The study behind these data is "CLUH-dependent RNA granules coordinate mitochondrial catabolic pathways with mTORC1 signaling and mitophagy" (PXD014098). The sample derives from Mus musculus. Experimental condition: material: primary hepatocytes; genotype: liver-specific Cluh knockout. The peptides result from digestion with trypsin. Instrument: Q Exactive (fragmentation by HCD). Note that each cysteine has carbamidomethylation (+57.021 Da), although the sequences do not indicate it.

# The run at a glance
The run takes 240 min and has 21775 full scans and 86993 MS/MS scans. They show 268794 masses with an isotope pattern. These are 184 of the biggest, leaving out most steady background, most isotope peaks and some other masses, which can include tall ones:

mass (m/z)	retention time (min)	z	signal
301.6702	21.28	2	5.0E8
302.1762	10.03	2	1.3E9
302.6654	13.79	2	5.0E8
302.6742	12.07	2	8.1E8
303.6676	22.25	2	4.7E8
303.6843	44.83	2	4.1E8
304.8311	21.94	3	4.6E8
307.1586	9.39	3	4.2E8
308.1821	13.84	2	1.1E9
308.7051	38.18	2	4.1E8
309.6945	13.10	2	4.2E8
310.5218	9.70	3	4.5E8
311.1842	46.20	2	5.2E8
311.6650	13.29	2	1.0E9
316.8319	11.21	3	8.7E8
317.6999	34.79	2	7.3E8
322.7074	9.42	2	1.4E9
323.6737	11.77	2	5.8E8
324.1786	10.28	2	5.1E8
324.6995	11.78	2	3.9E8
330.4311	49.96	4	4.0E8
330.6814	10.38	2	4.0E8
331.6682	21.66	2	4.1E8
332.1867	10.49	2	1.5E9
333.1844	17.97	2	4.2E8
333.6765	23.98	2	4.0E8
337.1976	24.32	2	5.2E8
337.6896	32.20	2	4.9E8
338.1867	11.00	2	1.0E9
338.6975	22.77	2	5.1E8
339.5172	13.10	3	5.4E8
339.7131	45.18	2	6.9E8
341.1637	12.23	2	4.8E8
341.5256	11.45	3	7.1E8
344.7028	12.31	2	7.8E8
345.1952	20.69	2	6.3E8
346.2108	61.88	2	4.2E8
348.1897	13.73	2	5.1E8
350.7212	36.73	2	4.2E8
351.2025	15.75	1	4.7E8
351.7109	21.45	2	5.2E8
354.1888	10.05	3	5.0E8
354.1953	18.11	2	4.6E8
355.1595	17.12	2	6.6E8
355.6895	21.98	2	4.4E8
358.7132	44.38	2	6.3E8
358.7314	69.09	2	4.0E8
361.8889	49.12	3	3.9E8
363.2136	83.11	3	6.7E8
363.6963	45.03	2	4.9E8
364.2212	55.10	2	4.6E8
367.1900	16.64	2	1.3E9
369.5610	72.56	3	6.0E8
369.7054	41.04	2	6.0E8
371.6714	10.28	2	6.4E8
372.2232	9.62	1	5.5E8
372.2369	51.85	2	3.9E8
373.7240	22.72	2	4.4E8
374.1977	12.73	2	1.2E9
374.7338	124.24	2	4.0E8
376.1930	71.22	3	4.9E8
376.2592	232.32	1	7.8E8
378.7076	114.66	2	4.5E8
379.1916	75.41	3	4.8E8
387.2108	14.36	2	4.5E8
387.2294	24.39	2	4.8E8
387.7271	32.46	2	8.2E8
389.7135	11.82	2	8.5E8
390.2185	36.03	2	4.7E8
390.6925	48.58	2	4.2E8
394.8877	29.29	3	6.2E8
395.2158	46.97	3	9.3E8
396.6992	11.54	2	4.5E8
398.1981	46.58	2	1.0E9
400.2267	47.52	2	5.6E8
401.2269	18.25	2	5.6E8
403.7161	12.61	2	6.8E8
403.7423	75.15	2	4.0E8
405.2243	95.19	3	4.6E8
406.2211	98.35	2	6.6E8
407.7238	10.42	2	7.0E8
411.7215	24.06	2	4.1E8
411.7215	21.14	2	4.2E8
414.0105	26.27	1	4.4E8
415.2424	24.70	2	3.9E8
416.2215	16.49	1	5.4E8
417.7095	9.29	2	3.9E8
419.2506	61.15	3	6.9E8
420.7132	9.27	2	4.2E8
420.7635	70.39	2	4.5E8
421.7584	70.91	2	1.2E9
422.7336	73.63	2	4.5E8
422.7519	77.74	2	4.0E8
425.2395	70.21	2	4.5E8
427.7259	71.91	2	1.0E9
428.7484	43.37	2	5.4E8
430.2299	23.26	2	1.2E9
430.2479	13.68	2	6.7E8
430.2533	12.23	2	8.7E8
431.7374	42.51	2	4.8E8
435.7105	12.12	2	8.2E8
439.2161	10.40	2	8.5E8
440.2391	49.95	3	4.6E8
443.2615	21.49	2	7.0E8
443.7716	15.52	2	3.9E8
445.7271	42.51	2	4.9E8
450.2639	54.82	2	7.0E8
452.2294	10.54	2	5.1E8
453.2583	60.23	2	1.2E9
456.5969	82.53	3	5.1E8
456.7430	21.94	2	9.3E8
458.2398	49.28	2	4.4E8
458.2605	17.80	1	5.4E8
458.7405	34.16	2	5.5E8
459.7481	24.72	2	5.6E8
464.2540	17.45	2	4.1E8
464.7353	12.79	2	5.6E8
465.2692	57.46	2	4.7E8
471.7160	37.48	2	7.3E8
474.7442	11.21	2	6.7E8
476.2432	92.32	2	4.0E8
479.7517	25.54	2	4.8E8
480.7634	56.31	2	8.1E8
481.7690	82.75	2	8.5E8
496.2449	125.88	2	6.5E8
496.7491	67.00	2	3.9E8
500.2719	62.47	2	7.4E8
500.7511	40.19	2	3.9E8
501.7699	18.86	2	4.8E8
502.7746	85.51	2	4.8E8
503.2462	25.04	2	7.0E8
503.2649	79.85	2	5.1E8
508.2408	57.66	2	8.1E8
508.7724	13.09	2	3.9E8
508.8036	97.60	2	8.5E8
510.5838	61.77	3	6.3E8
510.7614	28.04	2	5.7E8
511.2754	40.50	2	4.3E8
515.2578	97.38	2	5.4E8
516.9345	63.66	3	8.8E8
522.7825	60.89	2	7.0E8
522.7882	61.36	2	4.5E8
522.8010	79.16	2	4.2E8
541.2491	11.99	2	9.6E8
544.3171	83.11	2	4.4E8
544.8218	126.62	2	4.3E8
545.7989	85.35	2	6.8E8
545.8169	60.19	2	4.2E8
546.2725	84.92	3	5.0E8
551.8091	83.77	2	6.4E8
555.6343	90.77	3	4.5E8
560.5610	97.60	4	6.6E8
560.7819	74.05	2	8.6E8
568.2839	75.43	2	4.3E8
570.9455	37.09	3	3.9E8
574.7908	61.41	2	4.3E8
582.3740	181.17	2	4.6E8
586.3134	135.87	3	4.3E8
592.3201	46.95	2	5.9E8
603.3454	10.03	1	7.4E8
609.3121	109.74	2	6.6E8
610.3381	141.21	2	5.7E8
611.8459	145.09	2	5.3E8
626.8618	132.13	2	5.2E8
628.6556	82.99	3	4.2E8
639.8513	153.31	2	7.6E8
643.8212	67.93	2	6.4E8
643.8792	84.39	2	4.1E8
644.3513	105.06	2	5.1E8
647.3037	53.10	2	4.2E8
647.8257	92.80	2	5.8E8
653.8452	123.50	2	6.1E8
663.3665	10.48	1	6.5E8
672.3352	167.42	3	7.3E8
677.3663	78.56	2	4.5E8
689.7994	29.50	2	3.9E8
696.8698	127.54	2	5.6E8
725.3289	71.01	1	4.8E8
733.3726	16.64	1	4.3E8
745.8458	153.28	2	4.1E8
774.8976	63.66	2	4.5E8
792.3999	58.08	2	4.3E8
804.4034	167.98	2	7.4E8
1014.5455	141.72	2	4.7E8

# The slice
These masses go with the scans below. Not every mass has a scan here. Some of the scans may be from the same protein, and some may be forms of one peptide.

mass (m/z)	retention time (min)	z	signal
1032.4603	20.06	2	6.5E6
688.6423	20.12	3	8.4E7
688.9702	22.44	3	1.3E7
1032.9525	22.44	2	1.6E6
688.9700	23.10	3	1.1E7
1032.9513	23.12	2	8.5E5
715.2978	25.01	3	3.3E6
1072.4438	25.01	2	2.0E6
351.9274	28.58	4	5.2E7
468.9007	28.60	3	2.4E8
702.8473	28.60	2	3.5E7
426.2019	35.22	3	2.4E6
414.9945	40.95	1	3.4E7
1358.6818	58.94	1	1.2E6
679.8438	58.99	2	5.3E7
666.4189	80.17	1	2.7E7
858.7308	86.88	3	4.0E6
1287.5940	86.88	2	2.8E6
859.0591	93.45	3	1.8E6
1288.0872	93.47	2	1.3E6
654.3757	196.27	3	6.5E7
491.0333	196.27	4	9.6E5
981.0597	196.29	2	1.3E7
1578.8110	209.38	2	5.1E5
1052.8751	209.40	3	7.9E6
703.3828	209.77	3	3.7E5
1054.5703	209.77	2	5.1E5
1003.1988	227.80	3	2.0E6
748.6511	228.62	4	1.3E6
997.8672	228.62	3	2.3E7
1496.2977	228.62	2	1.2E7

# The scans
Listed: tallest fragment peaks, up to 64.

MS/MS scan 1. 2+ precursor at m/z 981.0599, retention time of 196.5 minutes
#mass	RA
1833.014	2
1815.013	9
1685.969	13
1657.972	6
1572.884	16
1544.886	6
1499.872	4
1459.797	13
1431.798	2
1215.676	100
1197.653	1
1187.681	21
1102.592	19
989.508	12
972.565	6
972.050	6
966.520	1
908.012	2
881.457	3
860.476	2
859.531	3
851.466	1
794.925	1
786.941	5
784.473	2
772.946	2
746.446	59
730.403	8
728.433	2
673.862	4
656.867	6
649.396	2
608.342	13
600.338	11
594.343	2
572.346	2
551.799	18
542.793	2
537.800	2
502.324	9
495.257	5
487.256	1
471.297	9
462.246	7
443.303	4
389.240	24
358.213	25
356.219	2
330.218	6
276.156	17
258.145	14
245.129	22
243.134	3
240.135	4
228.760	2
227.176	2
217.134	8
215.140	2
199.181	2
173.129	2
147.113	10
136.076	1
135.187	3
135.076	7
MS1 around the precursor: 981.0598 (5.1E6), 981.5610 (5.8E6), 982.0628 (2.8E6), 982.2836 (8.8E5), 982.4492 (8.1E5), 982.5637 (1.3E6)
Suggested sequence: FSARPSTIELIPFIIEK
Est. probability: 0.99
Source protein: 2-hydroxyacyl-CoA lyase 1 (Hacl1, Q9QXE0)
Peaks accounted for: 147.11 y(1); 199.18 LI-CO internal; 215.14 TI internal; 217.13 PF-CO internal; 227.18 LI internal; 243.13 IE internal; 245.13 PF internal; 258.15 y(2)-H2O; 276.16 y(2); 356.22 IEL internal; 358.21 IPF internal; 389.24 y(3); 462.25 b(4); 471.30 LIPF internal; 495.26 b(9) 2+; 502.32 y(4); 542.79 b(10)-H2O 2+; 551.80 b(10) 2+; 600.34 PFIIE internal; 608.34 b(11) 2+; 649.40 y(5); 656.87 b(12) 2+; 728.43 y(6)-H2O; 730.40 b(13) 2+; 746.45 y(6); 786.94 b(14) 2+; 859.53 y(7); 908.01 b(16) 2+; 972.05 p-H2O 2+; 989.51 b(9); 1102.59 b(10); 1187.68 a(11); 1215.68 b(11); 1431.80 a(13); 1459.80 b(13); 1499.87 y(13); 1544.89 a(14); 1572.88 b(14); 1657.97 a(15); 1685.97 b(15); 1815.01 b(16)

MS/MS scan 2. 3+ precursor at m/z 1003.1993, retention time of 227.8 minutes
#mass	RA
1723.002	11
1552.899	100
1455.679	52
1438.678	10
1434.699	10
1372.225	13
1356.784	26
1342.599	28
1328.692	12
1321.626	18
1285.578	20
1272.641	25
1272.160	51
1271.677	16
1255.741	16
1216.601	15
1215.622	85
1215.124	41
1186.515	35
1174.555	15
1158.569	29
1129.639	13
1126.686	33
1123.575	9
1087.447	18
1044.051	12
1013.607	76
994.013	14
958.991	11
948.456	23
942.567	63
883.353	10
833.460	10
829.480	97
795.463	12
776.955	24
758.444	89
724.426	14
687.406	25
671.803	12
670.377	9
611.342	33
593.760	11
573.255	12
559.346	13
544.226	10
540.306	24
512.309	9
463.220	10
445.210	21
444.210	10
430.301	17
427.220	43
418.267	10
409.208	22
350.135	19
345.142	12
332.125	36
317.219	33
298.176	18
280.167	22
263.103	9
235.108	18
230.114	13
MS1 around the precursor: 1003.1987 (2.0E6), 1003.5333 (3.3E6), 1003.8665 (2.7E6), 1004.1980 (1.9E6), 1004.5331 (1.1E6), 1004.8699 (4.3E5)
Suggested sequence: TQDVEYM[+15.9949]FGVVGIPVTEIALAAQELGIK
Est. probability: 0.99
Source protein: 2-hydroxyacyl-CoA lyase 1 (Hacl1, Q9QXE0)
Peaks accounted for: 230.11 b(2); 280.17 PVT-H2O internal; 298.18 PVT internal; 317.22 y(3); 345.14 b(3); 427.22 PVTE internal; 430.30 y(4); 444.21 b(4); 540.31 PVTEI internal; 559.35 y(5); 573.26 b(5); 611.34 PVTEIA internal; 670.38 y(6)-NH3; 687.41 y(6); 758.44 y(7); 776.96 y(15) 2+; 829.48 y(8); 883.35 b(7); 942.57 y(9); 1013.61 y(10); 1087.45 b(9); 1126.69 y(11); 1186.52 b(10); 1255.74 y(12); 1285.58 b(11); 1342.60 b(12); 1356.78 y(13); 1438.68 b(13)-NH3; 1455.68 b(13); 1552.90 y(15); 1723.00 y(17)

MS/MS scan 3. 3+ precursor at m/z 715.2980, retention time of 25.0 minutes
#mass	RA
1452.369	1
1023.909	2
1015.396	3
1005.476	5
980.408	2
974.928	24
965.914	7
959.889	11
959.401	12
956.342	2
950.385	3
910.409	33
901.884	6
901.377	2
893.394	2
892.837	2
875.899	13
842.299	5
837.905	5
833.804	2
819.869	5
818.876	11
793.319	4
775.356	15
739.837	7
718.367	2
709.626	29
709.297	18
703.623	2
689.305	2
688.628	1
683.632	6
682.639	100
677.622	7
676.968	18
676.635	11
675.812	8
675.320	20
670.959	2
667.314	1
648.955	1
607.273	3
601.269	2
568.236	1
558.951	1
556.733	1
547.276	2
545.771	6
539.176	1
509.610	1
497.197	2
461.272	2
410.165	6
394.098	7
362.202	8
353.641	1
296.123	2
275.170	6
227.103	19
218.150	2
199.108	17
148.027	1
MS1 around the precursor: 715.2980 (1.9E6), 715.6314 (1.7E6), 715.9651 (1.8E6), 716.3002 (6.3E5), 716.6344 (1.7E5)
Suggested sequence: PES[+79.9663]NSAEGSDRSEEQVSGAK
Est. probability: 0.98
Source protein: 2-hydroxyacyl-CoA lyase 1 (Hacl1, Q9QXE0)
Peaks accounted for: 199.11 a(2); 218.15 y(2); 227.10 b(2); 275.17 y(3); 296.12 b(3)-H3PO4; 362.20 y(4); 394.10 b(3); 410.17 b(4)-H3PO4; 461.27 y(5); 497.20 b(5)-H3PO4; 545.77 y(10) 2+; 556.73 b(11)-H3PO4 2+; 568.24 b(6)-H3PO4; 675.32 y(13) 2+; 682.64 p-H3PO4 3+; 709.30 p-H2O 3+; 709.63 p-NH3 3+; 718.37 y(7); 739.84 y(14) 2+; 775.36 y(15) 2+; 793.32 b(15)-H3PO4 2+; 818.88 y(16) 2+; 833.80 b(15)-NH3 2+; 842.30 b(15) 2+; 875.90 y(17) 2+; 910.41 y(18)-H3PO4 2+; 950.39 b(19)-H3PO4 2+; 956.34 b(10)-H3PO4; 959.40 y(18) 2+; 974.93 y(19)-H3PO4 2+; 1015.40 y(19)-NH3 2+; 1023.91 y(19) 2+

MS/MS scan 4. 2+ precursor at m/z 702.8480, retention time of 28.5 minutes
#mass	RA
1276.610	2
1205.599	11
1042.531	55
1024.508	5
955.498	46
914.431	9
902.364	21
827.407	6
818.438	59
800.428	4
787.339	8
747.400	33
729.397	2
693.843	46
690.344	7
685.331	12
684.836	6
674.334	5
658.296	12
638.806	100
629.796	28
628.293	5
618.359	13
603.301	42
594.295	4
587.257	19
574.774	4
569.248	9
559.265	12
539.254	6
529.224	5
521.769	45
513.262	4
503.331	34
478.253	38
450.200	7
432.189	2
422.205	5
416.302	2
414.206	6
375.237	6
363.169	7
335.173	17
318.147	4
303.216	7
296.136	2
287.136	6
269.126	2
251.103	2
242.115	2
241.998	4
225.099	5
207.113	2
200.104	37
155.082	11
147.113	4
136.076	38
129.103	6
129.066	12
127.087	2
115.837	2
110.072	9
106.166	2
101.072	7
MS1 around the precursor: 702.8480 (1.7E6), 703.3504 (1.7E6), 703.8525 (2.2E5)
Suggested sequence: GAAYSHAEDSIRK
Est. probability: 0.99
Source protein: 2-hydroxyacyl-CoA lyase 1 (Hacl1, Q9QXE0)
Peaks accounted for: 101.07 a(2); 110.07 immonium H; 129.07 b(2); 129.10 y(1)-H2O; 136.08 immonium Y; 147.11 y(1); 200.10 b(3); 225.10 SH internal; 251.10 YS internal; 296.14 SHA internal; 303.22 y(2); 335.17 a(4); 363.17 b(4); 416.30 y(3); 422.21 a(5); 432.19 b(5)-H2O; 450.20 b(5); 478.25 y(8) 2+; 503.33 y(4); 521.77 y(9) 2+; 559.27 a(6); 569.25 b(6)-H2O; 587.26 b(6); 594.30 y(10)-H2O 2+; 603.30 y(10) 2+; 618.36 y(5); 629.80 b(12) 2+; 658.30 b(7); 674.33 y(12) 2+; 693.84 p-H2O 2+; 729.40 y(6)-H2O; 747.40 y(6); 787.34 b(8); 800.43 y(7)-H2O; 818.44 y(7); 902.36 b(9); 955.50 y(8); 1042.53 y(9); 1205.60 y(10)

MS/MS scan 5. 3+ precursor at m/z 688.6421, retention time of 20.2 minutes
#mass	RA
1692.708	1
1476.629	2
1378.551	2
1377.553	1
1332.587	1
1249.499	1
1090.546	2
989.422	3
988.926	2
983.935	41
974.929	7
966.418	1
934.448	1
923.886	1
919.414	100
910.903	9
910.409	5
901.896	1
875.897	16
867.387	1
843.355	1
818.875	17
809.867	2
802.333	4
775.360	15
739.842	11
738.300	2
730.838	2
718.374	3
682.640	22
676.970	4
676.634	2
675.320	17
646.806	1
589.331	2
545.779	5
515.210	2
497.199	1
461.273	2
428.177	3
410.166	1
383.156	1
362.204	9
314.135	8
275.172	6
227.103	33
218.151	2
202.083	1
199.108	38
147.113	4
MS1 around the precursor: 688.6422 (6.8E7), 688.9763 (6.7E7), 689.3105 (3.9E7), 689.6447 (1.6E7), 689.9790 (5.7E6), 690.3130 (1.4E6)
Compared with scan 3, this peptide measures about 79.97 Da lighter. The peaks in common include scan 3's y(5), y(7), y(10) 2+, y(13) 2+, y(14) 2+, y(15) 2+, y(16) 2+ and y(17) 2+. Moved by the same mass, divided by the ion's charge: scan 3's b(3) to 314.14, b(15) 2+ to 802.33, y(18) 2+ to 919.41, y(19) 2+ to 983.94.
Suggested sequence: PESNSAEGSDRSEEQVSGAK
Est. probability: 0.99
Source protein: 2-hydroxyacyl-CoA lyase 1 (Hacl1, Q9QXE0)
Peaks accounted for: 147.11 y(1); 199.11 a(2); 202.08 SN internal; 218.15 y(2); 227.10 b(2); 275.17 y(3); 314.14 b(3); 362.20 y(4); 410.17 b(4)-H2O; 428.18 b(4); 461.27 y(5); 497.20 b(5)-H2O; 515.21 b(5); 545.78 y(10) 2+; 589.33 y(6); 646.81 y(12) 2+; 675.32 y(13) 2+; 682.64 p-H2O 3+; 718.37 y(7); 730.84 y(14)-H2O 2+; 738.30 b(14) 2+; 739.84 y(14) 2+; 775.36 y(15) 2+; 802.33 b(15) 2+; 809.87 y(16)-H2O 2+; 818.88 y(16) 2+; 843.36 b(16)-NH3 2+; 867.39 y(17)-NH3 2+; 875.90 y(17) 2+; 910.41 y(18)-H2O 2+; 910.90 y(18)-NH3 2+; 919.41 y(18) 2+; 923.89 b(18) 2+; 934.45 y(9); 974.93 y(19)-H2O 2+; 983.94 y(19) 2+; 1090.55 y(10)

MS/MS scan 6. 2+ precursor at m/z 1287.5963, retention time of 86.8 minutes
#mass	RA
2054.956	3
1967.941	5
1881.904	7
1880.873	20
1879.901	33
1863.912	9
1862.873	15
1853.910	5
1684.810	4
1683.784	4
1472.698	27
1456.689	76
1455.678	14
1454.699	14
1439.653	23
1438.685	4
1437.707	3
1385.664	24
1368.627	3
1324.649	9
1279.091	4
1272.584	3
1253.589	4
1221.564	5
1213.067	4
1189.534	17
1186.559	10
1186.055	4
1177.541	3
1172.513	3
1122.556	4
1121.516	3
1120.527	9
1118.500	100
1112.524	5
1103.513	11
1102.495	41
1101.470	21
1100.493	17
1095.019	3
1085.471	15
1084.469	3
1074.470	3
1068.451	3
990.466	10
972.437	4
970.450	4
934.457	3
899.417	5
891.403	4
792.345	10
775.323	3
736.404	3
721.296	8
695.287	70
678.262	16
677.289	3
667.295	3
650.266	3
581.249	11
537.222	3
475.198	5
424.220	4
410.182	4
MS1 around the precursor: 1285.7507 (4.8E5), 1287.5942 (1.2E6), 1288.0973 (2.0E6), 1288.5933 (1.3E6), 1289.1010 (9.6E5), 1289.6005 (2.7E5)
Suggested sequence: GTHNGNNPPTQPGLSPNGLNSGQMAN
Est. probability: 0.99
Source protein: Hepatic sodium/bile acid cotransporter (Slc10a1, O08705)
Peaks accounted for: 410.18 b(4); 424.22 PPTQ internal; 581.25 b(6); 667.30 a(7); 678.26 b(7)-NH3; 695.29 b(7); 721.30 y(7); 775.32 b(8)-NH3; 792.35 b(8); 891.40 y(9); 972.44 b(10)-H2O; 1084.47 y(11)-H2O; 1085.47 y(11)-NH3; 1100.49 b(11)-H2O; 1101.47 b(11)-NH3; 1102.50 y(11); 1118.50 b(11); 1120.53 b(23) 2+; 1172.51 y(12)-NH3; 1177.54 b(24)-NH3 2+; 1186.06 b(24) 2+; 1186.56 b(24) 2+ isotope; 1189.53 y(12); 1213.07 b(25)-NH3 2+; 1221.56 b(25) 2+; 1272.58 b(13); 1279.09 p-NH3 2+; 1368.63 b(14)-NH3; 1385.66 b(14); 1438.69 y(15)-H2O; 1439.65 y(15)-NH3; 1454.70 b(15)-H2O; 1455.68 b(15)-NH3; 1456.69 y(15); 1472.70 b(15); 1683.78 b(17); 1853.91 b(19); 1862.87 y(19)-NH3; 1879.90 y(19); 1967.94 b(20); 2054.96 b(21)

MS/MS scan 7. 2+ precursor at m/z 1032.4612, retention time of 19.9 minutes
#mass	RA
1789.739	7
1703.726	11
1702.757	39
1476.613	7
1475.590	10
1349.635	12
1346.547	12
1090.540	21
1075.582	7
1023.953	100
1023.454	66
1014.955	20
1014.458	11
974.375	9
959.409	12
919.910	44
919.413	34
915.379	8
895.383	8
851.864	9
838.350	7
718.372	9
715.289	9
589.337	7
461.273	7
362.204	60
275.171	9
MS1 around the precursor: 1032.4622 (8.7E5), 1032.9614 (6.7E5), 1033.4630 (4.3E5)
Same neutral mass as scan 5, in a different charge state and at about the same time. The peaks in common include that scan's y(3), y(4), y(5), y(6), y(7), y(10) and y(18) 2+.
Suggested sequence: PESNSAEGSDRSEEQVSGAK
Est. probability: 0.90
Source protein: 2-hydroxyacyl-CoA lyase 1 (Hacl1, Q9QXE0)
Peaks accounted for: 275.17 y(3); 362.20 y(4); 461.27 y(5); 589.34 y(6); 715.29 b(7); 718.37 y(7); 851.86 b(16) 2+; 895.38 b(17) 2+; 915.38 b(18)-NH3 2+; 919.41 y(18) 2+; 919.91 y(18) 2+ isotope; 959.41 b(19) 2+; 974.38 b(10); 1023.45 p-H2O 2+; 1023.95 p-NH3 2+; 1090.54 y(10); 1346.55 b(13); 1349.64 y(13); 1475.59 b(14); 1789.74 b(17)

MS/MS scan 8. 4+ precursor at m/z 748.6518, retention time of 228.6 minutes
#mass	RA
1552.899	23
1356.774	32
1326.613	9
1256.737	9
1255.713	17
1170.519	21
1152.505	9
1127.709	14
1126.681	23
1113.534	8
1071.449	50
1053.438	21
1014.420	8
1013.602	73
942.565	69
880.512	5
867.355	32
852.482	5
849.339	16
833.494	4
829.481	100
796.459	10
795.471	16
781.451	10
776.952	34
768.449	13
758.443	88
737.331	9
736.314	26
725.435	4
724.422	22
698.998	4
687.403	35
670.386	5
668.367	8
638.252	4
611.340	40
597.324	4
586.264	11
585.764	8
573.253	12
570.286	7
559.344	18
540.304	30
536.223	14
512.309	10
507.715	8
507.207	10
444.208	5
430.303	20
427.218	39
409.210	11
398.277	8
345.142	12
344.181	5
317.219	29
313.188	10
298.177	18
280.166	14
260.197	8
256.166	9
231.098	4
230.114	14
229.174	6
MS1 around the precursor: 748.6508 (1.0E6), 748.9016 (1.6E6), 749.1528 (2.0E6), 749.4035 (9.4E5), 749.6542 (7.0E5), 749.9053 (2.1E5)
Compared with scan 2, this peptide measures about 16.00 Da lighter. The peaks in common include scan 2's y(7), y(8), y(9), y(10), y(11), y(13), y(15) and y(15) 2+. Shifted by that mass: that scan's b(7) to 867.36, b(9) to 1071.45, b(10) to 1170.52, b(12) to 1326.61.
Suggested sequence: TQDVEYMFGVVGIPVTEIALAAQELGIK
Est. probability: 0.99
Source protein: 2-hydroxyacyl-CoA lyase 1 (Hacl1, Q9QXE0)
Peaks accounted for: 230.11 b(2); 231.10 TE internal; 256.17 GVV internal; 260.20 y(2); 280.17 PVT-H2O internal; 298.18 PVT internal; 313.19 GVVG internal; 317.22 y(3); 344.18 TEI internal; 345.14 b(3); 427.22 PVTE internal; 430.30 y(4); 444.21 b(4); 507.21 DVEY internal; 540.30 PVTEI internal; 559.34 y(5); 573.25 b(5); 611.34 PVTEIA internal; 670.39 y(6)-NH3; 687.40 y(6); 736.31 b(6); 758.44 y(7); 776.95 y(15) 2+; 829.48 y(8); 833.49 y(16) 2+; 849.34 b(7)-H2O; 867.36 b(7); 942.57 y(9); 1013.60 y(10); 1014.42 b(8); 1053.44 b(9)-H2O; 1071.45 b(9); 1126.68 y(11); 1152.51 b(10)-H2O; 1170.52 b(10); 1326.61 b(12); 1356.77 y(13); 1552.90 y(15)

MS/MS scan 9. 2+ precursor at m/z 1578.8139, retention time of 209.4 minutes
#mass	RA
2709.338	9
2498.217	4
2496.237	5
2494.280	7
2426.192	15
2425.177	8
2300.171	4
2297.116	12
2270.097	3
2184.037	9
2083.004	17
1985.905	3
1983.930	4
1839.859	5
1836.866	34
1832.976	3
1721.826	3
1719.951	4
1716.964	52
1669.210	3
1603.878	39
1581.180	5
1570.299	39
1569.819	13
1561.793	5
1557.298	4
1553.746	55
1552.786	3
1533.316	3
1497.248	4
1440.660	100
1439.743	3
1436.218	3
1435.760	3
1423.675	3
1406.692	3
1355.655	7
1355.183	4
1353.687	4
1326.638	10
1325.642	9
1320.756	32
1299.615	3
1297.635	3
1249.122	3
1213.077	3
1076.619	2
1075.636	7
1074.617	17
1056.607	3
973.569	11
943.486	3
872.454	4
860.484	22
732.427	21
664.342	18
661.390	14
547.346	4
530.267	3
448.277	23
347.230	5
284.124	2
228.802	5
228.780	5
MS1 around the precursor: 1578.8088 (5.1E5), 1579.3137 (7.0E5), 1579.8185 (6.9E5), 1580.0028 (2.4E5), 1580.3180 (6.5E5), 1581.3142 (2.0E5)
Suggested sequence: SSIYGRPGACYIDIPADFVTLQANVTSIK
Est. probability: 0.99
Source protein: 2-hydroxyacyl-CoA lyase 1 (Hacl1, Q9QXE0)
Peaks accounted for: 284.12 PAD internal; 347.23 y(3); 448.28 y(4); 547.35 y(5); 661.39 y(6); 664.34 b(6); 732.43 y(7); 860.48 y(8); 973.57 y(9); 1056.61 y(10)-H2O; 1074.62 y(10); 1297.64 a(12); 1320.76 y(12); 1325.64 b(12); 1326.64 b(12) isotope; 1353.69 y(25) 2+; 1355.18 b(25) 2+; 1440.66 b(13); 1497.25 b(28)-NH3 2+; 1553.75 b(14); 1569.82 p-H2O 2+; 1570.30 p-NH3 2+; 1603.88 y(15); 1716.96 y(16); 1721.83 b(16); 1836.87 b(17); 1983.93 b(18); 2083.00 b(19); 2184.04 b(20); 2297.12 b(21); 2425.18 b(22); 2426.19 b(22) isotope; 2496.24 b(23); 2709.34 b(25)

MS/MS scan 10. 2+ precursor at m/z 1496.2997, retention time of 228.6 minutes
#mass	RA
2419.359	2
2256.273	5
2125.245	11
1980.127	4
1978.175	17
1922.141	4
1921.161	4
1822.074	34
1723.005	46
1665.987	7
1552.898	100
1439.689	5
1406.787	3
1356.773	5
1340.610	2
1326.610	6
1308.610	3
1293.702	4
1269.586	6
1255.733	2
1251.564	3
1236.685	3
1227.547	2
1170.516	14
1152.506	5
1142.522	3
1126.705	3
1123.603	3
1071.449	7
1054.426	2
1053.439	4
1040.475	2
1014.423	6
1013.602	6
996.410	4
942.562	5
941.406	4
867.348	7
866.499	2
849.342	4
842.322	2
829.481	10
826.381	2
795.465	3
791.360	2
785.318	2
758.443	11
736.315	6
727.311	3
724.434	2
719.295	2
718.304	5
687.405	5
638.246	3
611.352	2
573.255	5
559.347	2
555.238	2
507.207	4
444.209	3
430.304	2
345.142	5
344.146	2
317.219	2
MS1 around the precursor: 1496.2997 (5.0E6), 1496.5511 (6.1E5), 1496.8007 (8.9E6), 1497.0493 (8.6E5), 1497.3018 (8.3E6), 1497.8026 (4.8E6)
The same neutral mass as scan 8, in a different charge state and at about the same time. Recurring here: scan 8's y(5), y(6), y(7), y(8), y(9), y(10), y(13) and y(15).
Suggested sequence: TQDVEYMFGVVGIPVTEIALAAQELGIK
Est. probability: 0.99
Source protein: 2-hydroxyacyl-CoA lyase 1 (Hacl1, Q9QXE0)
Peaks accounted for: 317.22 y(3); 344.15 DVE internal; 345.14 b(3); 430.30 y(4); 444.21 b(4); 507.21 DVEY internal; 555.24 b(5)-H2O; 559.35 y(5); 573.26 b(5); 687.41 y(6); 718.30 b(6)-H2O; 719.30 b(6)-NH3; 736.32 b(6); 758.44 y(7); 829.48 y(8); 849.34 b(7)-H2O; 867.35 b(7); 942.56 y(9); 996.41 b(8)-H2O; 1013.60 y(10); 1014.42 b(8); 1053.44 b(9)-H2O; 1054.43 b(9)-NH3; 1071.45 b(9); 1142.52 a(10); 1152.51 b(10)-H2O; 1170.52 b(10); 1251.56 b(11)-H2O; 1255.73 y(12); 1269.59 b(11); 1308.61 b(12)-H2O; 1326.61 b(12); 1356.77 y(13); 1439.69 b(13); 1552.90 y(15); 1665.99 y(16); 1723.01 y(17); 1822.07 y(18); 1921.16 y(19); 1978.18 y(20); 2125.25 y(21); 2256.27 y(22); 2419.36 y(23)

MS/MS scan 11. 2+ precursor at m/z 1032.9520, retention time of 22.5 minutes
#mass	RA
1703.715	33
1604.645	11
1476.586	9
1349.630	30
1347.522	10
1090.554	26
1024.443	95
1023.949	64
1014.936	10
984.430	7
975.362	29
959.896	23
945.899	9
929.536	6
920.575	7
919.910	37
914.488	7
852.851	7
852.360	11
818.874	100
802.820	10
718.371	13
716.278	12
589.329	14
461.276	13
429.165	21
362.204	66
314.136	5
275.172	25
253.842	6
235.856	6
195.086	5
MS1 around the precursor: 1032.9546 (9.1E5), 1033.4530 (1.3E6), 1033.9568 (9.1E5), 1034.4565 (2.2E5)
Relative to scan 7, this peptide measures about 0.98 Da heavier. The peaks in common include scan 7's y(3), y(4), y(5), y(6), y(7), y(10) and y(13). Shifted by that mass, divided by the ion's charge: that scan's b(7) to 716.28, b(10) to 975.36, b(13) to 1347.52, b(14) to 1476.59, b(16) 2+ to 852.36.
Suggested sequence: PESN[+0.9840]SAEGSDRSEEQVSGAK
Est. probability: 0.99
Source protein: 2-hydroxyacyl-CoA lyase 1 (Hacl1, Q9QXE0)
Peaks accounted for: 275.17 y(3); 314.14 b(3); 362.20 y(4); 429.17 b(4); 461.28 y(5); 589.33 y(6); 716.28 b(7); 718.37 y(7); 802.82 b(15) 2+; 818.87 y(16) 2+; 852.36 b(16) 2+; 919.91 y(18) 2+; 959.90 b(19) 2+; 975.36 b(10); 984.43 y(19) 2+; 1023.95 p-H2O 2+; 1024.44 p-NH3 2+; 1090.55 y(10); 1347.52 b(13); 1349.63 y(13); 1476.59 b(14); 1604.65 b(15); 1703.72 b(16)

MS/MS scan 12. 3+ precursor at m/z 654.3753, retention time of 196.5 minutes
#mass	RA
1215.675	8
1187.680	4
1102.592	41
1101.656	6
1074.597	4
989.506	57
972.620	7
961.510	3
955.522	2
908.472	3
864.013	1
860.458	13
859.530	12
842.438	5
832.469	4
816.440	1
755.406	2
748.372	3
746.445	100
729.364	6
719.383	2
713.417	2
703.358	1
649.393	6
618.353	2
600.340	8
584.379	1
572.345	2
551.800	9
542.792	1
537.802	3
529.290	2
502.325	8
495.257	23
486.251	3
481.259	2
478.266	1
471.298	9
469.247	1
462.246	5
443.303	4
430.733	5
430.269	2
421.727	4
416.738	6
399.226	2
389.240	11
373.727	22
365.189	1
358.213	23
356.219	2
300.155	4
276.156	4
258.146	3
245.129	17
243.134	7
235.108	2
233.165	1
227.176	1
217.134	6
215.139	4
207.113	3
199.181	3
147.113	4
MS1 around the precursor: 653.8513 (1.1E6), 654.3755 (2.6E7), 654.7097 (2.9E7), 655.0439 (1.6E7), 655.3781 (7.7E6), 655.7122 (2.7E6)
Same neutral mass as scan 1, in a different charge state and at about the same time. Recurring here: that scan's b(11), y(1), y(2), y(3), y(4), y(5), y(6) and y(7).
Suggested sequence: FSARPSTIELIPFIIEK
Est. probability: 0.99
Source protein: 2-hydroxyacyl-CoA lyase 1 (Hacl1, Q9QXE0)
Peaks accounted for: 147.11 y(1); 199.18 LI-CO internal; 207.11 a(2); 215.14 TI internal; 217.13 PF-CO internal; 227.18 LI internal; 235.11 b(2); 243.13 IE internal; 245.13 PF internal; 258.15 y(2)-H2O; 276.16 y(2); 356.22 IEL internal; 358.21 IPF internal; 365.19 b(7)-H2O 2+; 373.73 y(6) 2+; 389.24 y(3); 399.23 PSTI internal; 421.73 b(8)-H2O 2+; 430.27 y(7) 2+; 430.73 b(8) 2+; 462.25 b(4); 471.30 LIPF internal; 486.25 b(9)-H2O 2+; 495.26 b(9) 2+; 502.33 y(4); 542.79 b(10)-H2O 2+; 551.80 b(10) 2+; 600.34 PFIIE internal; 649.39 y(5); 729.36 b(7)-H2O; 746.45 y(6); 832.47 a(8); 859.53 y(7); 860.46 b(8); 864.01 y(15) 2+; 961.51 a(9); 972.62 y(8); 989.51 b(9); 1074.60 a(10); 1101.66 y(9); 1102.59 b(10); 1187.68 a(11); 1215.68 b(11)

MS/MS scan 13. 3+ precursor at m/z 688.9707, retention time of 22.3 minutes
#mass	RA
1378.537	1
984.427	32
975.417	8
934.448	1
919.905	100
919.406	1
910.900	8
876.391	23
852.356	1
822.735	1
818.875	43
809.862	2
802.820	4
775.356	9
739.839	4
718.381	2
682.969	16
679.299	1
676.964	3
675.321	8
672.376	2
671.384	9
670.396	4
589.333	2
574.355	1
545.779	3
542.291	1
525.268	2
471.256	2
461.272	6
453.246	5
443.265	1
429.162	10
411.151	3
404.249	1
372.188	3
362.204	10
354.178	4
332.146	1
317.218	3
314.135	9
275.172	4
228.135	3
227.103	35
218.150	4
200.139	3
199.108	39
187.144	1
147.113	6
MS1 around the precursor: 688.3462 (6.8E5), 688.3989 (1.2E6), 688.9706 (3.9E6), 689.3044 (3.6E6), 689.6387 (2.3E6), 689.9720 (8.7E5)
Same neutral mass as scan 11, at another charge and at about the same time. Shared peaks include scan 11's y(3), y(4), y(5), y(6), y(7), y(16) 2+, y(18) 2+ and y(19) 2+.
Suggested sequence: PESN[+0.9840]SAEGSDRSEEQVSGAK
Est. probability: 0.99
Source protein: 2-hydroxyacyl-CoA lyase 1 (Hacl1, Q9QXE0)
Peaks accounted for: 147.11 y(1); 199.11 a(2); 200.14 y(2)-H2O; 218.15 y(2); 227.10 b(2); 228.14 QV internal; 275.17 y(3); 314.14 b(3); 362.20 y(4); 372.19 QVSG internal; 411.15 b(4)-H2O; 429.16 b(4); 443.27 y(5)-H2O; 461.27 y(5); 545.78 y(10) 2+; 589.33 y(6); 675.32 y(13) 2+; 682.97 p-H2O 3+; 718.38 y(7); 739.84 y(14) 2+; 775.36 y(15) 2+; 802.82 b(15) 2+; 809.86 y(16)-H2O 2+; 818.88 y(16) 2+; 852.36 b(16) 2+; 876.39 y(17) 2+; 910.90 y(18)-H2O 2+; 919.91 y(18) 2+; 934.45 y(9); 975.42 y(19)-H2O 2+; 984.43 y(19) 2+

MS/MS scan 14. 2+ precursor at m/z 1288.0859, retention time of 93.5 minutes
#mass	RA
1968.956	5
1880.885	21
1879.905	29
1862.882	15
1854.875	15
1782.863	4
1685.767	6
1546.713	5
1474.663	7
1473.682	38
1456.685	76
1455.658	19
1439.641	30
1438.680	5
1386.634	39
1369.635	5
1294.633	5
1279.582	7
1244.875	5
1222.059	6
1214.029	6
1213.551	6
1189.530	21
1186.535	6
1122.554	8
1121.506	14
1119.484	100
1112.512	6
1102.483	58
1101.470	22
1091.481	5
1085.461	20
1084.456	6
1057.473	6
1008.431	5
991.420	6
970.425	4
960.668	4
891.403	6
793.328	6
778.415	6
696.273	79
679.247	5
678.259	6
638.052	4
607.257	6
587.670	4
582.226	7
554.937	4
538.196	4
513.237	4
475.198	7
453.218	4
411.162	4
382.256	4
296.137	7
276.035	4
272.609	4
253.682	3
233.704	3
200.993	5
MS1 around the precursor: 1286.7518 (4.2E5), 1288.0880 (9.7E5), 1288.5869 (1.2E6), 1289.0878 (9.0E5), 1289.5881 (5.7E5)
Relative to scan 6, the neutral mass is about 0.98 Da heavier. The peaks in common include that scan's y(9), y(11), y(12), y(15) and y(19). Shifted by that mass: scan 6's b(4) to 411.16, b(6) to 582.23, b(7) to 696.27, b(8) to 793.33, b(11) to 1119.48.
Suggested sequence: GTHN[+0.9840]GNNPPTQPGLSPNGLNSGQMAN
Est. probability: 0.98
Source protein: Hepatic sodium/bile acid cotransporter (Slc10a1, O08705)
Peaks accounted for: 296.14 b(3); 411.16 b(4); 582.23 b(6); 607.26 y(6); 678.26 b(7)-H2O; 679.25 b(7)-NH3; 696.27 b(7); 793.33 b(8); 891.40 y(9); 991.42 b(10); 1085.46 y(11)-NH3; 1101.47 b(11)-H2O; 1102.48 y(11); 1112.51 b(23)-NH3 2+; 1119.48 b(11); 1186.54 b(24) 2+; 1189.53 y(12); 1213.55 b(25)-NH3 2+; 1222.06 b(25) 2+; 1279.58 p-NH3 2+; 1369.64 b(14)-NH3; 1386.63 b(14); 1438.68 y(15)-H2O; 1439.64 y(15)-NH3; 1455.66 b(15)-H2O; 1456.69 y(15); 1473.68 b(15); 1685.77 y(17); 1782.86 y(18); 1854.88 b(19); 1862.88 y(19)-NH3; 1879.91 y(19)

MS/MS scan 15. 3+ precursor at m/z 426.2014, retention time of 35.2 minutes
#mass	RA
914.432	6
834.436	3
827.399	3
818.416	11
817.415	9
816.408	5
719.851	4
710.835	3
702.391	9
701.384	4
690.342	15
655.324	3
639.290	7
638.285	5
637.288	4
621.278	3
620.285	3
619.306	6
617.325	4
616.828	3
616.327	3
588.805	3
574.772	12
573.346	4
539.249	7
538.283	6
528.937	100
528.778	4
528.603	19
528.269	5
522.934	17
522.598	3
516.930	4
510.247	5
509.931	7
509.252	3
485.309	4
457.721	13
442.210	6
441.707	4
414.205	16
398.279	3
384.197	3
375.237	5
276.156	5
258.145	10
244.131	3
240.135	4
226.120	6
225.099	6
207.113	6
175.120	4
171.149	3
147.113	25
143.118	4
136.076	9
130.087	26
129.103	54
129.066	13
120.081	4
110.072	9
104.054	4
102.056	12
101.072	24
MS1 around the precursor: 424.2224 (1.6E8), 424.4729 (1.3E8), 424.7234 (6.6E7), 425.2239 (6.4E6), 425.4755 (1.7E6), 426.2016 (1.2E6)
Against scan 4, the neutral mass is about 128.10 Da lighter. Shared peaks include that scan's b(2). Shifted by that mass: that scan's y(2) to 175.12 (y(1) here), y(4) to 375.24 (y(3) here), y(6) to 619.31 (y(5) here), y(7) to 690.34 (y(6) here), y(8) to 827.40 (y(7) here).
Suggested sequence: GAAYSHAEDSIR
Est. probability: 0.99
Source protein: 2-hydroxyacyl-CoA lyase 1 (Hacl1, Q9QXE0)
Peaks accounted for: 101.07 a(2); 102.06 immonium E; 110.07 immonium H; 129.07 b(2); 136.08 immonium Y; 175.12 y(1); 375.24 y(3); 414.21 y(7) 2+; 457.72 y(8) 2+; 539.25 y(9) 2+; 574.77 y(10) 2+; 619.31 y(5); 690.34 y(6); 827.40 y(7); 914.43 y(8)

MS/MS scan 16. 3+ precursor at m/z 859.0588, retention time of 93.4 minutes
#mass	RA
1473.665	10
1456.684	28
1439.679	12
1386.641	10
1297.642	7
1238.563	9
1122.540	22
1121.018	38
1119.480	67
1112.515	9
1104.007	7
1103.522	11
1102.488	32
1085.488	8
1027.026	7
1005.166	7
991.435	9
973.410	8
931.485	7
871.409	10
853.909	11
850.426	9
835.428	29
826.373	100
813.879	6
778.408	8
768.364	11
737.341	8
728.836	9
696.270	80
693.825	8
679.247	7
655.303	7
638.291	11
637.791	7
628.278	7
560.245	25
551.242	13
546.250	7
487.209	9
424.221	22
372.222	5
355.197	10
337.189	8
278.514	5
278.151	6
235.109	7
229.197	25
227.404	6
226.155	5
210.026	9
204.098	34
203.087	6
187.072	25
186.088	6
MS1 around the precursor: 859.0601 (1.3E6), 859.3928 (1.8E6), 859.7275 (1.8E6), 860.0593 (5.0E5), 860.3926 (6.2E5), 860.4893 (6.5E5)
The same neutral mass as scan 14, in a different charge state and at about the same time. Recurring here: that scan's b(7), b(11), b(14), b(15), y(11) and y(15).
Suggested sequence: GTHN[+0.9840]GNNPPTQPGLSPNGLNSGQMAN
Est. probability: 0.65
Alternatives: GTHNGNN[+0.9840]PPTQPGLSPNGLNSGQMAN (0.10); GTHNGN[+0.9840]NPPTQPGLSPNGLNSGQMAN (0.10)
Source protein: Hepatic sodium/bile acid cotransporter (Slc10a1, O08705)
Fragments explained for the first candidate: 186.09 y(2)-H2O; 187.07 y(2)-NH3; 203.09 MA internal; 204.10 y(2); 355.20 PGLS internal; 424.22 PPTQ internal; 487.21 b(10)-H2O 2+; 551.24 b(11)-H2O 2+; 560.25 b(11) 2+; 628.28 b(13)-H2O 2+; 679.25 b(7)-NH3; 693.83 b(14) 2+; 696.27 b(7); 737.34 b(15) 2+; 973.41 b(10)-H2O; 1102.49 y(11); 1112.52 b(23)-NH3 2+; 1119.48 b(11); 1121.02 b(23) 2+; 1386.64 b(14); 1456.68 y(15); 1473.67 b(15)

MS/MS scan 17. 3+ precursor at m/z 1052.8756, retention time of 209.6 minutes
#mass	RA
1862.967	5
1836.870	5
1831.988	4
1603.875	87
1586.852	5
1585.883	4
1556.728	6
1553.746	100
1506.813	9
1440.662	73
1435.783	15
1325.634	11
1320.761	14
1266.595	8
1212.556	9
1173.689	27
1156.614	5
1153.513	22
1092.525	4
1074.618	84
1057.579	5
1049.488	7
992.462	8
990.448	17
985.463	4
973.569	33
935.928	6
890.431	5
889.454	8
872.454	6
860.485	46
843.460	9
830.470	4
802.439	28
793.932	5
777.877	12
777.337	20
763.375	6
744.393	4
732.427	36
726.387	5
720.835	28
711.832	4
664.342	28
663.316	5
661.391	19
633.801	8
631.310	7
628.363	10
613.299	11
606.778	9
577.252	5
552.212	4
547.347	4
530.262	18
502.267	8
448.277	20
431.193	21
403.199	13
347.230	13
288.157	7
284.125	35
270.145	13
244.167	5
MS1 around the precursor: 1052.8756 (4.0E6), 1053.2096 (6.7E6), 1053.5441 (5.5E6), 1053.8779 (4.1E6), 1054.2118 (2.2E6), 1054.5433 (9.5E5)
The same neutral mass as scan 9, in a different charge state and at about the same time. The peaks in common include scan 9's y(5), y(6), y(7), y(8), y(9), y(10), y(12) and y(15).
Suggested sequence: SSIYGRPGACYIDIPADFVTLQANVTSIK
Est. probability: 0.99
Source protein: 2-hydroxyacyl-CoA lyase 1 (Hacl1, Q9QXE0)
Peaks accounted for: 270.15 b(3)-H2O; 284.13 PAD internal; 288.16 b(3); 347.23 y(3); 431.19 PADF internal; 448.28 y(4); 530.26 PADFV internal; 547.35 y(5); 552.21 CYID internal; 606.78 b(11) 2+; 631.31 PADFVT internal; 661.39 y(6); 663.32 b(12) 2+; 664.34 b(6); 711.83 b(13)-H2O 2+; 720.84 b(13) 2+; 732.43 y(7); 793.93 y(15)-NH3 2+; 802.44 y(15) 2+; 843.46 y(8)-NH3; 860.49 y(8); 889.45 b(9); 973.57 y(9); 992.46 b(18) 2+; 1049.49 b(10); 1074.62 y(10); 1092.53 b(20) 2+; 1173.69 y(11); 1212.56 b(11); 1320.76 y(12); 1325.63 b(12); 1435.78 y(13); 1440.66 b(13); 1506.81 y(14); 1553.75 b(14); 1586.85 y(15)-NH3; 1603.88 y(15); 1831.99 y(17); 1836.87 b(17)

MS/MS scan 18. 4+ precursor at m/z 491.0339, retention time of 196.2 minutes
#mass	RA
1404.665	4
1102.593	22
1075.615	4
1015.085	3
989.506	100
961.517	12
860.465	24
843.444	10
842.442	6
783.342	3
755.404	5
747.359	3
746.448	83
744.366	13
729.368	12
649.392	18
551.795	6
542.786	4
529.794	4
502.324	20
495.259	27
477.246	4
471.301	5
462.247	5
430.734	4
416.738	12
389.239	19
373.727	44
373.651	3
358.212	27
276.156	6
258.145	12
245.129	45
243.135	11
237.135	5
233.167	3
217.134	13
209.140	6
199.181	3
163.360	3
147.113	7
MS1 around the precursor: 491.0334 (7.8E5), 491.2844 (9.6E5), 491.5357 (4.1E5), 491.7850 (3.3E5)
Same neutral mass as scan 1, in a different charge state and at about the same time. The peaks in common include scan 1's b(10), b(10) 2+, y(1), y(2), y(3), y(4), y(5) and y(6).
Suggested sequence: FSARPSTIELIPFIIEK
Est. probability: 0.99
Source protein: 2-hydroxyacyl-CoA lyase 1 (Hacl1, Q9QXE0)
Peaks accounted for: 147.11 y(1); 217.13 PF-CO internal; 243.14 IE internal; 245.13 PF internal; 258.15 y(2)-H2O; 276.16 y(2); 358.21 IPF internal; 373.73 y(6) 2+; 389.24 y(3); 430.73 b(8) 2+; 462.25 b(4); 495.26 b(9) 2+; 502.32 y(4); 551.80 b(10) 2+; 649.39 y(5); 729.37 b(7)-H2O; 746.45 y(6); 843.44 b(8)-NH3; 860.47 b(8); 961.52 a(9); 989.51 b(9); 1102.59 b(10)

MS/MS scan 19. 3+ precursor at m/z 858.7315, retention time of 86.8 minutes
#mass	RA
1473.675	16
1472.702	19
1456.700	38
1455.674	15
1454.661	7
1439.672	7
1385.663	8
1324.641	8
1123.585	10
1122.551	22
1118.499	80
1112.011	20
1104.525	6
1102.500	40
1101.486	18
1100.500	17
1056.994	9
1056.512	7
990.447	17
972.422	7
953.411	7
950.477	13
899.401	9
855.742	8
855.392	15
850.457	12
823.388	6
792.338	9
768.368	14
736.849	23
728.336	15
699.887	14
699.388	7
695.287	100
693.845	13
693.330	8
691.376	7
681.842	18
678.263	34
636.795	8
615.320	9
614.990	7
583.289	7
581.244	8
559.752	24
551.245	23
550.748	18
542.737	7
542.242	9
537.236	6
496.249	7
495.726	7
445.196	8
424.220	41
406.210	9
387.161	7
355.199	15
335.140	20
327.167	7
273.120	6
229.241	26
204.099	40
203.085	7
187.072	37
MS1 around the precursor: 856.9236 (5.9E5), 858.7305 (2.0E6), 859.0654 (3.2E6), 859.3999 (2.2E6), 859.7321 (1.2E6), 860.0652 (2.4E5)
The same neutral mass as scan 6, in a different charge state and at about the same time. The peaks in common include scan 6's b(6), b(7), b(8), b(11), b(14), b(15), y(11) and y(15).
Suggested sequence: GTHNGNNPPTQPGLSPNGLNSGQMAN
Est. probability: 0.90
Source protein: Hepatic sodium/bile acid cotransporter (Slc10a1, O08705)
Peaks accounted for: 187.07 y(2)-NH3; 203.09 MA internal; 204.10 y(2); 273.12 SGQ internal; 327.17 PTQ internal; 335.14 y(3); 355.20 PGLS internal; 387.16 NSGQ internal; 424.22 PPTQ internal; 445.20 b(9) 2+; 495.73 b(10) 2+; 550.75 b(11)-H2O 2+; 551.25 b(11)-NH3 2+; 559.75 b(11) 2+; 581.24 b(6); 583.29 PNGLNS internal; 636.80 b(13) 2+; 678.26 b(7)-NH3; 693.33 b(14) 2+; 695.29 b(7); 728.34 b(15)-NH3 2+; 736.85 b(15) 2+; 792.34 b(8); 972.42 b(10)-H2O; 990.45 b(10); 1056.51 b(22) 2+; 1100.50 b(11)-H2O; 1101.49 b(11)-NH3; 1102.50 y(11); 1112.01 b(23)-NH3 2+; 1118.50 b(11); 1385.66 b(14); 1439.67 y(15)-NH3; 1454.66 b(15)-H2O; 1455.67 b(15)-NH3; 1456.70 y(15); 1472.70 b(15)

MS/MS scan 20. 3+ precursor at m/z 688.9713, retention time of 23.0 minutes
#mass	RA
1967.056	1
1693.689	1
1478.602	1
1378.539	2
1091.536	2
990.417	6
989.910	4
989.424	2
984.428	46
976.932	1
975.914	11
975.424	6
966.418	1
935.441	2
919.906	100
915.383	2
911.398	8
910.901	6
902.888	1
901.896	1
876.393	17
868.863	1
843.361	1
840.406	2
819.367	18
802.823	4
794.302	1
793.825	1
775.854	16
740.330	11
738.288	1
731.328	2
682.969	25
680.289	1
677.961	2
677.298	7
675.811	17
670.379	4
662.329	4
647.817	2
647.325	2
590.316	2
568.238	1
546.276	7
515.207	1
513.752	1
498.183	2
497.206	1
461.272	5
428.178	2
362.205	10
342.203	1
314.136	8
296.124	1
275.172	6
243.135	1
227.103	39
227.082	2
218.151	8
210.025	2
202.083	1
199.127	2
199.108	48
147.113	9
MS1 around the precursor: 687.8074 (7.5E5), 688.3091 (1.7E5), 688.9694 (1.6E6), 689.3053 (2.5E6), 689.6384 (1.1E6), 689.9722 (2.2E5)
The same precursor as scan 13. A modification may sit on another residue here, which would move the fragments between the two sites. Recurring here: scan 13's y(1), y(2), y(3), y(4), y(5), y(17) 2+, y(18) 2+ and y(19) 2+.
Suggested sequence: PESNSAEGSDRSEEQ[+0.9840]VSGAK
Est. probability: 0.99
Source protein: 2-hydroxyacyl-CoA lyase 1 (Hacl1, Q9QXE0)
Peaks accounted for: 147.11 y(1); 199.11 a(2); 202.08 SN internal; 218.15 y(2); 227.10 b(2); 275.17 y(3); 296.12 b(3)-H2O; 314.14 b(3); 362.21 y(4); 428.18 b(4); 461.27 y(5); 497.21 b(5)-H2O; 498.18 b(5)-NH3; 515.21 b(5); 546.28 y(10) 2+; 568.24 b(6)-H2O; 590.32 y(6); 675.81 y(13) 2+; 682.97 p-H2O 3+; 731.33 y(14)-H2O 2+; 740.33 y(14) 2+; 775.85 y(15) 2+; 793.83 b(15)-H2O 2+; 794.30 b(15)-NH3 2+; 802.82 b(15) 2+; 819.37 y(16) 2+; 843.36 b(16)-H2O 2+; 876.39 y(17) 2+; 910.90 y(18)-H2O 2+; 911.40 y(18)-NH3 2+; 915.38 b(18)-H2O 2+; 919.91 y(18) 2+; 935.44 y(9); 975.42 y(19)-H2O 2+; 975.91 y(19)-NH3 2+; 984.43 y(19) 2+; 1091.54 y(10)

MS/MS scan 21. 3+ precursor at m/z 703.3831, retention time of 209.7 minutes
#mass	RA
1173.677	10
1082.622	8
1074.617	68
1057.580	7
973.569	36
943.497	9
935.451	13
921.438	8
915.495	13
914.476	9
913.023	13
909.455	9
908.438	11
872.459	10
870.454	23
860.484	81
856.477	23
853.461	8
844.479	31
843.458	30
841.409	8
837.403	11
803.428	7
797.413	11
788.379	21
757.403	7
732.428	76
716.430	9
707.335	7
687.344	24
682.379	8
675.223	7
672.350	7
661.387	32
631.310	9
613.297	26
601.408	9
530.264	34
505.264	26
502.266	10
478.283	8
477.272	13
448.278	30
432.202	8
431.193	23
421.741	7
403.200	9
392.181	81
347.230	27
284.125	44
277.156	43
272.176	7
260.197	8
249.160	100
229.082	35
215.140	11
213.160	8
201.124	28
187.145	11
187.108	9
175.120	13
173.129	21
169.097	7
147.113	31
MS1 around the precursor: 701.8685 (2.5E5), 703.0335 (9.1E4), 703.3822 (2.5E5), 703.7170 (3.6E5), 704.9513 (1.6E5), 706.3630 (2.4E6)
Relative to scan 17, this peptide measures about 1048.48 Da lighter. The peaks in common include scan 17's y(3), y(4), y(6), y(7), y(8), y(9), y(10) and y(11). Shifted by that mass: scan 17's b(12) to 277.16 (b(2) here), b(13) to 392.18 (b(3) here), b(14) to 505.26 (b(4) here), b(17) to 788.38 (b(7) here).
Suggested sequence: YIDIPADFVTLQANVTSIK
Est. probability: 0.99
Source protein: 2-hydroxyacyl-CoA lyase 1 (Hacl1, Q9QXE0)
Peaks accounted for: 147.11 y(1); 169.10 PA internal; 173.13 VT-CO internal; 187.15 TL-CO internal; 201.12 VT internal; 215.14 TL internal; 249.16 a(2); 260.20 y(2); 277.16 b(2); 284.13 PAD internal; 347.23 y(3); 392.18 b(3); 421.74 y(8)-H2O 2+; 431.19 PADF internal; 448.28 y(4); 477.27 a(4); 478.28 y(9)-H2O 2+; 505.26 b(4); 530.26 PADFV internal; 631.31 PADFVT internal; 661.39 y(6); 732.43 y(7); 788.38 b(7); 843.46 y(8)-NH3; 860.48 y(8); 935.45 b(8); 973.57 y(9); 1057.58 y(10)-NH3; 1074.62 y(10); 1173.68 y(11)

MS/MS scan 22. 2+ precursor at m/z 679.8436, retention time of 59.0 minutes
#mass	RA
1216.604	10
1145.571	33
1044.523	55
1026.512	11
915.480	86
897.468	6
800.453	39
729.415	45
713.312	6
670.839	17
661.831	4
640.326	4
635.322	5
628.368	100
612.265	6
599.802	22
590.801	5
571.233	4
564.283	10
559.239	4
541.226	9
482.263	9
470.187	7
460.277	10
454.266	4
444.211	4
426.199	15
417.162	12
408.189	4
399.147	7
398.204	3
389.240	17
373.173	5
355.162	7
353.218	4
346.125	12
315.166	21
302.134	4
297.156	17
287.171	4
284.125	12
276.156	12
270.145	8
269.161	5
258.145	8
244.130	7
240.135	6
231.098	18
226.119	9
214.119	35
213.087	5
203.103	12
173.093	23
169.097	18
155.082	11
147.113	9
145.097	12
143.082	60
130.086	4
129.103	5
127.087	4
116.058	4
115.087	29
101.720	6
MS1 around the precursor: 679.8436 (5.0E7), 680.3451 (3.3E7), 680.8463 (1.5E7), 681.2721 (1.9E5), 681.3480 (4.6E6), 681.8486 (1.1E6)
Suggested sequence: AAATEDATPAALEK
Est. probability: 0.99
Source protein: Hepatic sodium/bile acid cotransporter (Slc10a1, O08705)
Peaks accounted for: 115.09 a(2); 129.10 y(1)-H2O; 130.09 y(1)-NH3; 143.08 b(2); 145.10 AT-CO internal; 147.11 y(1); 155.08 AT-H2O internal; 169.10 PA internal; 173.09 AT internal; 203.10 TE-CO internal; 213.09 TE-H2O internal; 214.12 b(3); 226.12 AAT-H2O internal; 231.10 TE internal; 240.14 PAA internal; 244.13 AAT internal; 258.15 y(2)-H2O; 270.15 ATP internal; 276.16 y(2); 284.13 ATE-H2O internal; 287.17 a(4); 297.16 b(4)-H2O; 302.13 ATE internal; 315.17 b(4); 346.13 TED internal; 353.22 PAAL internal; 373.17 AATE internal; 389.24 y(3); 417.16 ATED internal; 426.20 b(5)-H2O; 444.21 b(5); 460.28 y(4); 482.26 PAALE internal; 541.23 b(6)-H2O; 559.24 b(6); 564.28 y(11)-H2O 2+; 599.80 y(12)-H2O 2+; 612.27 b(7)-H2O; 628.37 y(6); 635.32 y(13)-H2O 2+; 670.84 p-H2O 2+; 713.31 b(8)-H2O; 729.42 y(7); 800.45 y(8); 897.47 y(9)-H2O; 915.48 y(9); 1026.51 y(10)-H2O; 1044.52 y(10); 1145.57 y(11); 1216.60 y(12)

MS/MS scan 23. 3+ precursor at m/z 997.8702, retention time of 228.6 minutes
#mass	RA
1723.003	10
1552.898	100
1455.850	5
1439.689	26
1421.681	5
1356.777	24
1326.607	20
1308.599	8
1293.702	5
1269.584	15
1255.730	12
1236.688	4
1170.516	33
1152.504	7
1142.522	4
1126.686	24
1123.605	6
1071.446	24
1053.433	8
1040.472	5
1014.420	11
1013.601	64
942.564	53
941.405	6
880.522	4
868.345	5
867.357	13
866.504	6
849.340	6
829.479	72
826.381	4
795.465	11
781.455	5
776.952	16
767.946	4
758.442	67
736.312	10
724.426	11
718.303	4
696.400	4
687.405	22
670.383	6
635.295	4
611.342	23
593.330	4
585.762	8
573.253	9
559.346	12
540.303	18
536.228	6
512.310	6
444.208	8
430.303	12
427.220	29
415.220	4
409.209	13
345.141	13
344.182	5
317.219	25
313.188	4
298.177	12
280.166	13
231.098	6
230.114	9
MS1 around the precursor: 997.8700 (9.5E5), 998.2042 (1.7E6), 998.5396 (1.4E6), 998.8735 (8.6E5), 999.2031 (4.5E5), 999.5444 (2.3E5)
The same neutral mass as scan 10, at another charge and at about the same time. Recurring here: that scan's y(7), y(8), y(9), y(10), y(12), y(13), y(15) and y(17).
Suggested sequence: TQDVEYMFGVVGIPVTEIALAAQELGIK
Est. probability: 0.90
Source protein: 2-hydroxyacyl-CoA lyase 1 (Hacl1, Q9QXE0)
Peaks accounted for: 230.11 b(2); 231.10 TE internal; 280.17 PVT-H2O internal; 298.18 PVT internal; 313.19 GVVG internal; 317.22 y(3); 344.18 TEI internal; 345.14 b(3); 415.22 TEIA internal; 427.22 PVTE internal; 430.30 y(4); 444.21 b(4); 540.30 PVTEI internal; 559.35 y(5); 573.25 b(5); 611.34 PVTEIA internal; 670.38 y(6)-NH3; 687.41 y(6); 718.30 b(6)-H2O; 736.31 b(6); 758.44 y(7); 767.95 y(15)-H2O 2+; 776.95 y(15) 2+; 829.48 y(8); 849.34 b(7)-H2O; 867.36 b(7); 942.56 y(9); 1013.60 y(10); 1014.42 b(8); 1053.43 b(9)-H2O; 1071.45 b(9); 1126.69 y(11); 1142.52 a(10); 1152.50 b(10)-H2O; 1170.52 b(10); 1255.73 y(12); 1269.58 b(11); 1308.60 b(12)-H2O; 1326.61 b(12); 1356.78 y(13); 1421.68 b(13)-H2O; 1439.69 b(13); 1455.85 y(14); 1552.90 y(15); 1723.00 y(17)

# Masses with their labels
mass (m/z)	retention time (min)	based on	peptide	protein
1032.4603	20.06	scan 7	PESNSAEGSDRSEEQVSGAK	Hacl1
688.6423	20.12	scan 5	PESNSAEGSDRSEEQVSGAK	Hacl1
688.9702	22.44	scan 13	PESN[+0.9840]SAEGSDRSEEQVSGAK	Hacl1
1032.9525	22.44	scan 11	PESN[+0.9840]SAEGSDRSEEQVSGAK	Hacl1
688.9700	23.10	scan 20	PESNSAEGSDRSEEQ[+0.9840]VSGAK	Hacl1
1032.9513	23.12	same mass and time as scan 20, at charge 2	PESNSAEGSDRSEEQ[+0.9840]VSGAK	Hacl1
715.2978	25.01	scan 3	PES[+79.9663]NSAEGSDRSEEQVSGAK	Hacl1
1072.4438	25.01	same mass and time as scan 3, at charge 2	PES[+79.9663]NSAEGSDRSEEQVSGAK	Hacl1
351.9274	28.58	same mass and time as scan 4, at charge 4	GAAYSHAEDSIRK	Hacl1
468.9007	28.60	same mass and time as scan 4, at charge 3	GAAYSHAEDSIRK	Hacl1
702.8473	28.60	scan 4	GAAYSHAEDSIRK	Hacl1
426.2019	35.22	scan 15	GAAYSHAEDSIR	Hacl1
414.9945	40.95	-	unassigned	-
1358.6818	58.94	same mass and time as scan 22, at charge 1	AAATEDATPAALEK	Slc10a1
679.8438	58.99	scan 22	AAATEDATPAALEK	Slc10a1
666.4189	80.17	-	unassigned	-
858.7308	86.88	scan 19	GTHNGNNPPTQPGLSPNGLNSGQMAN	Slc10a1
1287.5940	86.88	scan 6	GTHNGNNPPTQPGLSPNGLNSGQMAN	Slc10a1
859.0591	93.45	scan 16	GTHN[+0.9840]GNNPPTQPGLSPNGLNSGQMAN (site uncertain)	Slc10a1
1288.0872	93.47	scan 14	GTHN[+0.9840]GNNPPTQPGLSPNGLNSGQMAN	Slc10a1
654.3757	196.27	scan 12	FSARPSTIELIPFIIEK	Hacl1
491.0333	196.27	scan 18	FSARPSTIELIPFIIEK	Hacl1
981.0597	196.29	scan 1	FSARPSTIELIPFIIEK	Hacl1
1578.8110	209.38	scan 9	SSIYGRPGACYIDIPADFVTLQANVTSIK	Hacl1
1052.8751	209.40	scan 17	SSIYGRPGACYIDIPADFVTLQANVTSIK	Hacl1
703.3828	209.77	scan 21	YIDIPADFVTLQANVTSIK	Hacl1
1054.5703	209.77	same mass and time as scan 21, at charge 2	YIDIPADFVTLQANVTSIK	Hacl1
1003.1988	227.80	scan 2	TQDVEYM[+15.9949]FGVVGIPVTEIALAAQELGIK	Hacl1
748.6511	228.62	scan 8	TQDVEYMFGVVGIPVTEIALAAQELGIK	Hacl1
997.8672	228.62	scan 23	TQDVEYMFGVVGIPVTEIALAAQELGIK	Hacl1
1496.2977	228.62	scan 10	TQDVEYMFGVVGIPVTEIALAAQELGIK	Hacl1

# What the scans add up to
- Scans 1, 2, 3, 4, 5, 7, 8, 9, 10, 11, 12, 13, 15, 17, 18, 20, 21 and 23: 7 peptides of 2-hydroxyacyl-CoA lyase 1 (Hacl1, Q9QXE0). These scans cover residues 2-21, 29-56, 140-156, 160-188 and 226-238 of its 581 residues.
- Scans 6, 14, 16, 19 and 22: 2 peptides of Hepatic sodium/bile acid cotransporter (Slc10a1, O08705). These scans cover residues 323-362 of its 362 residues.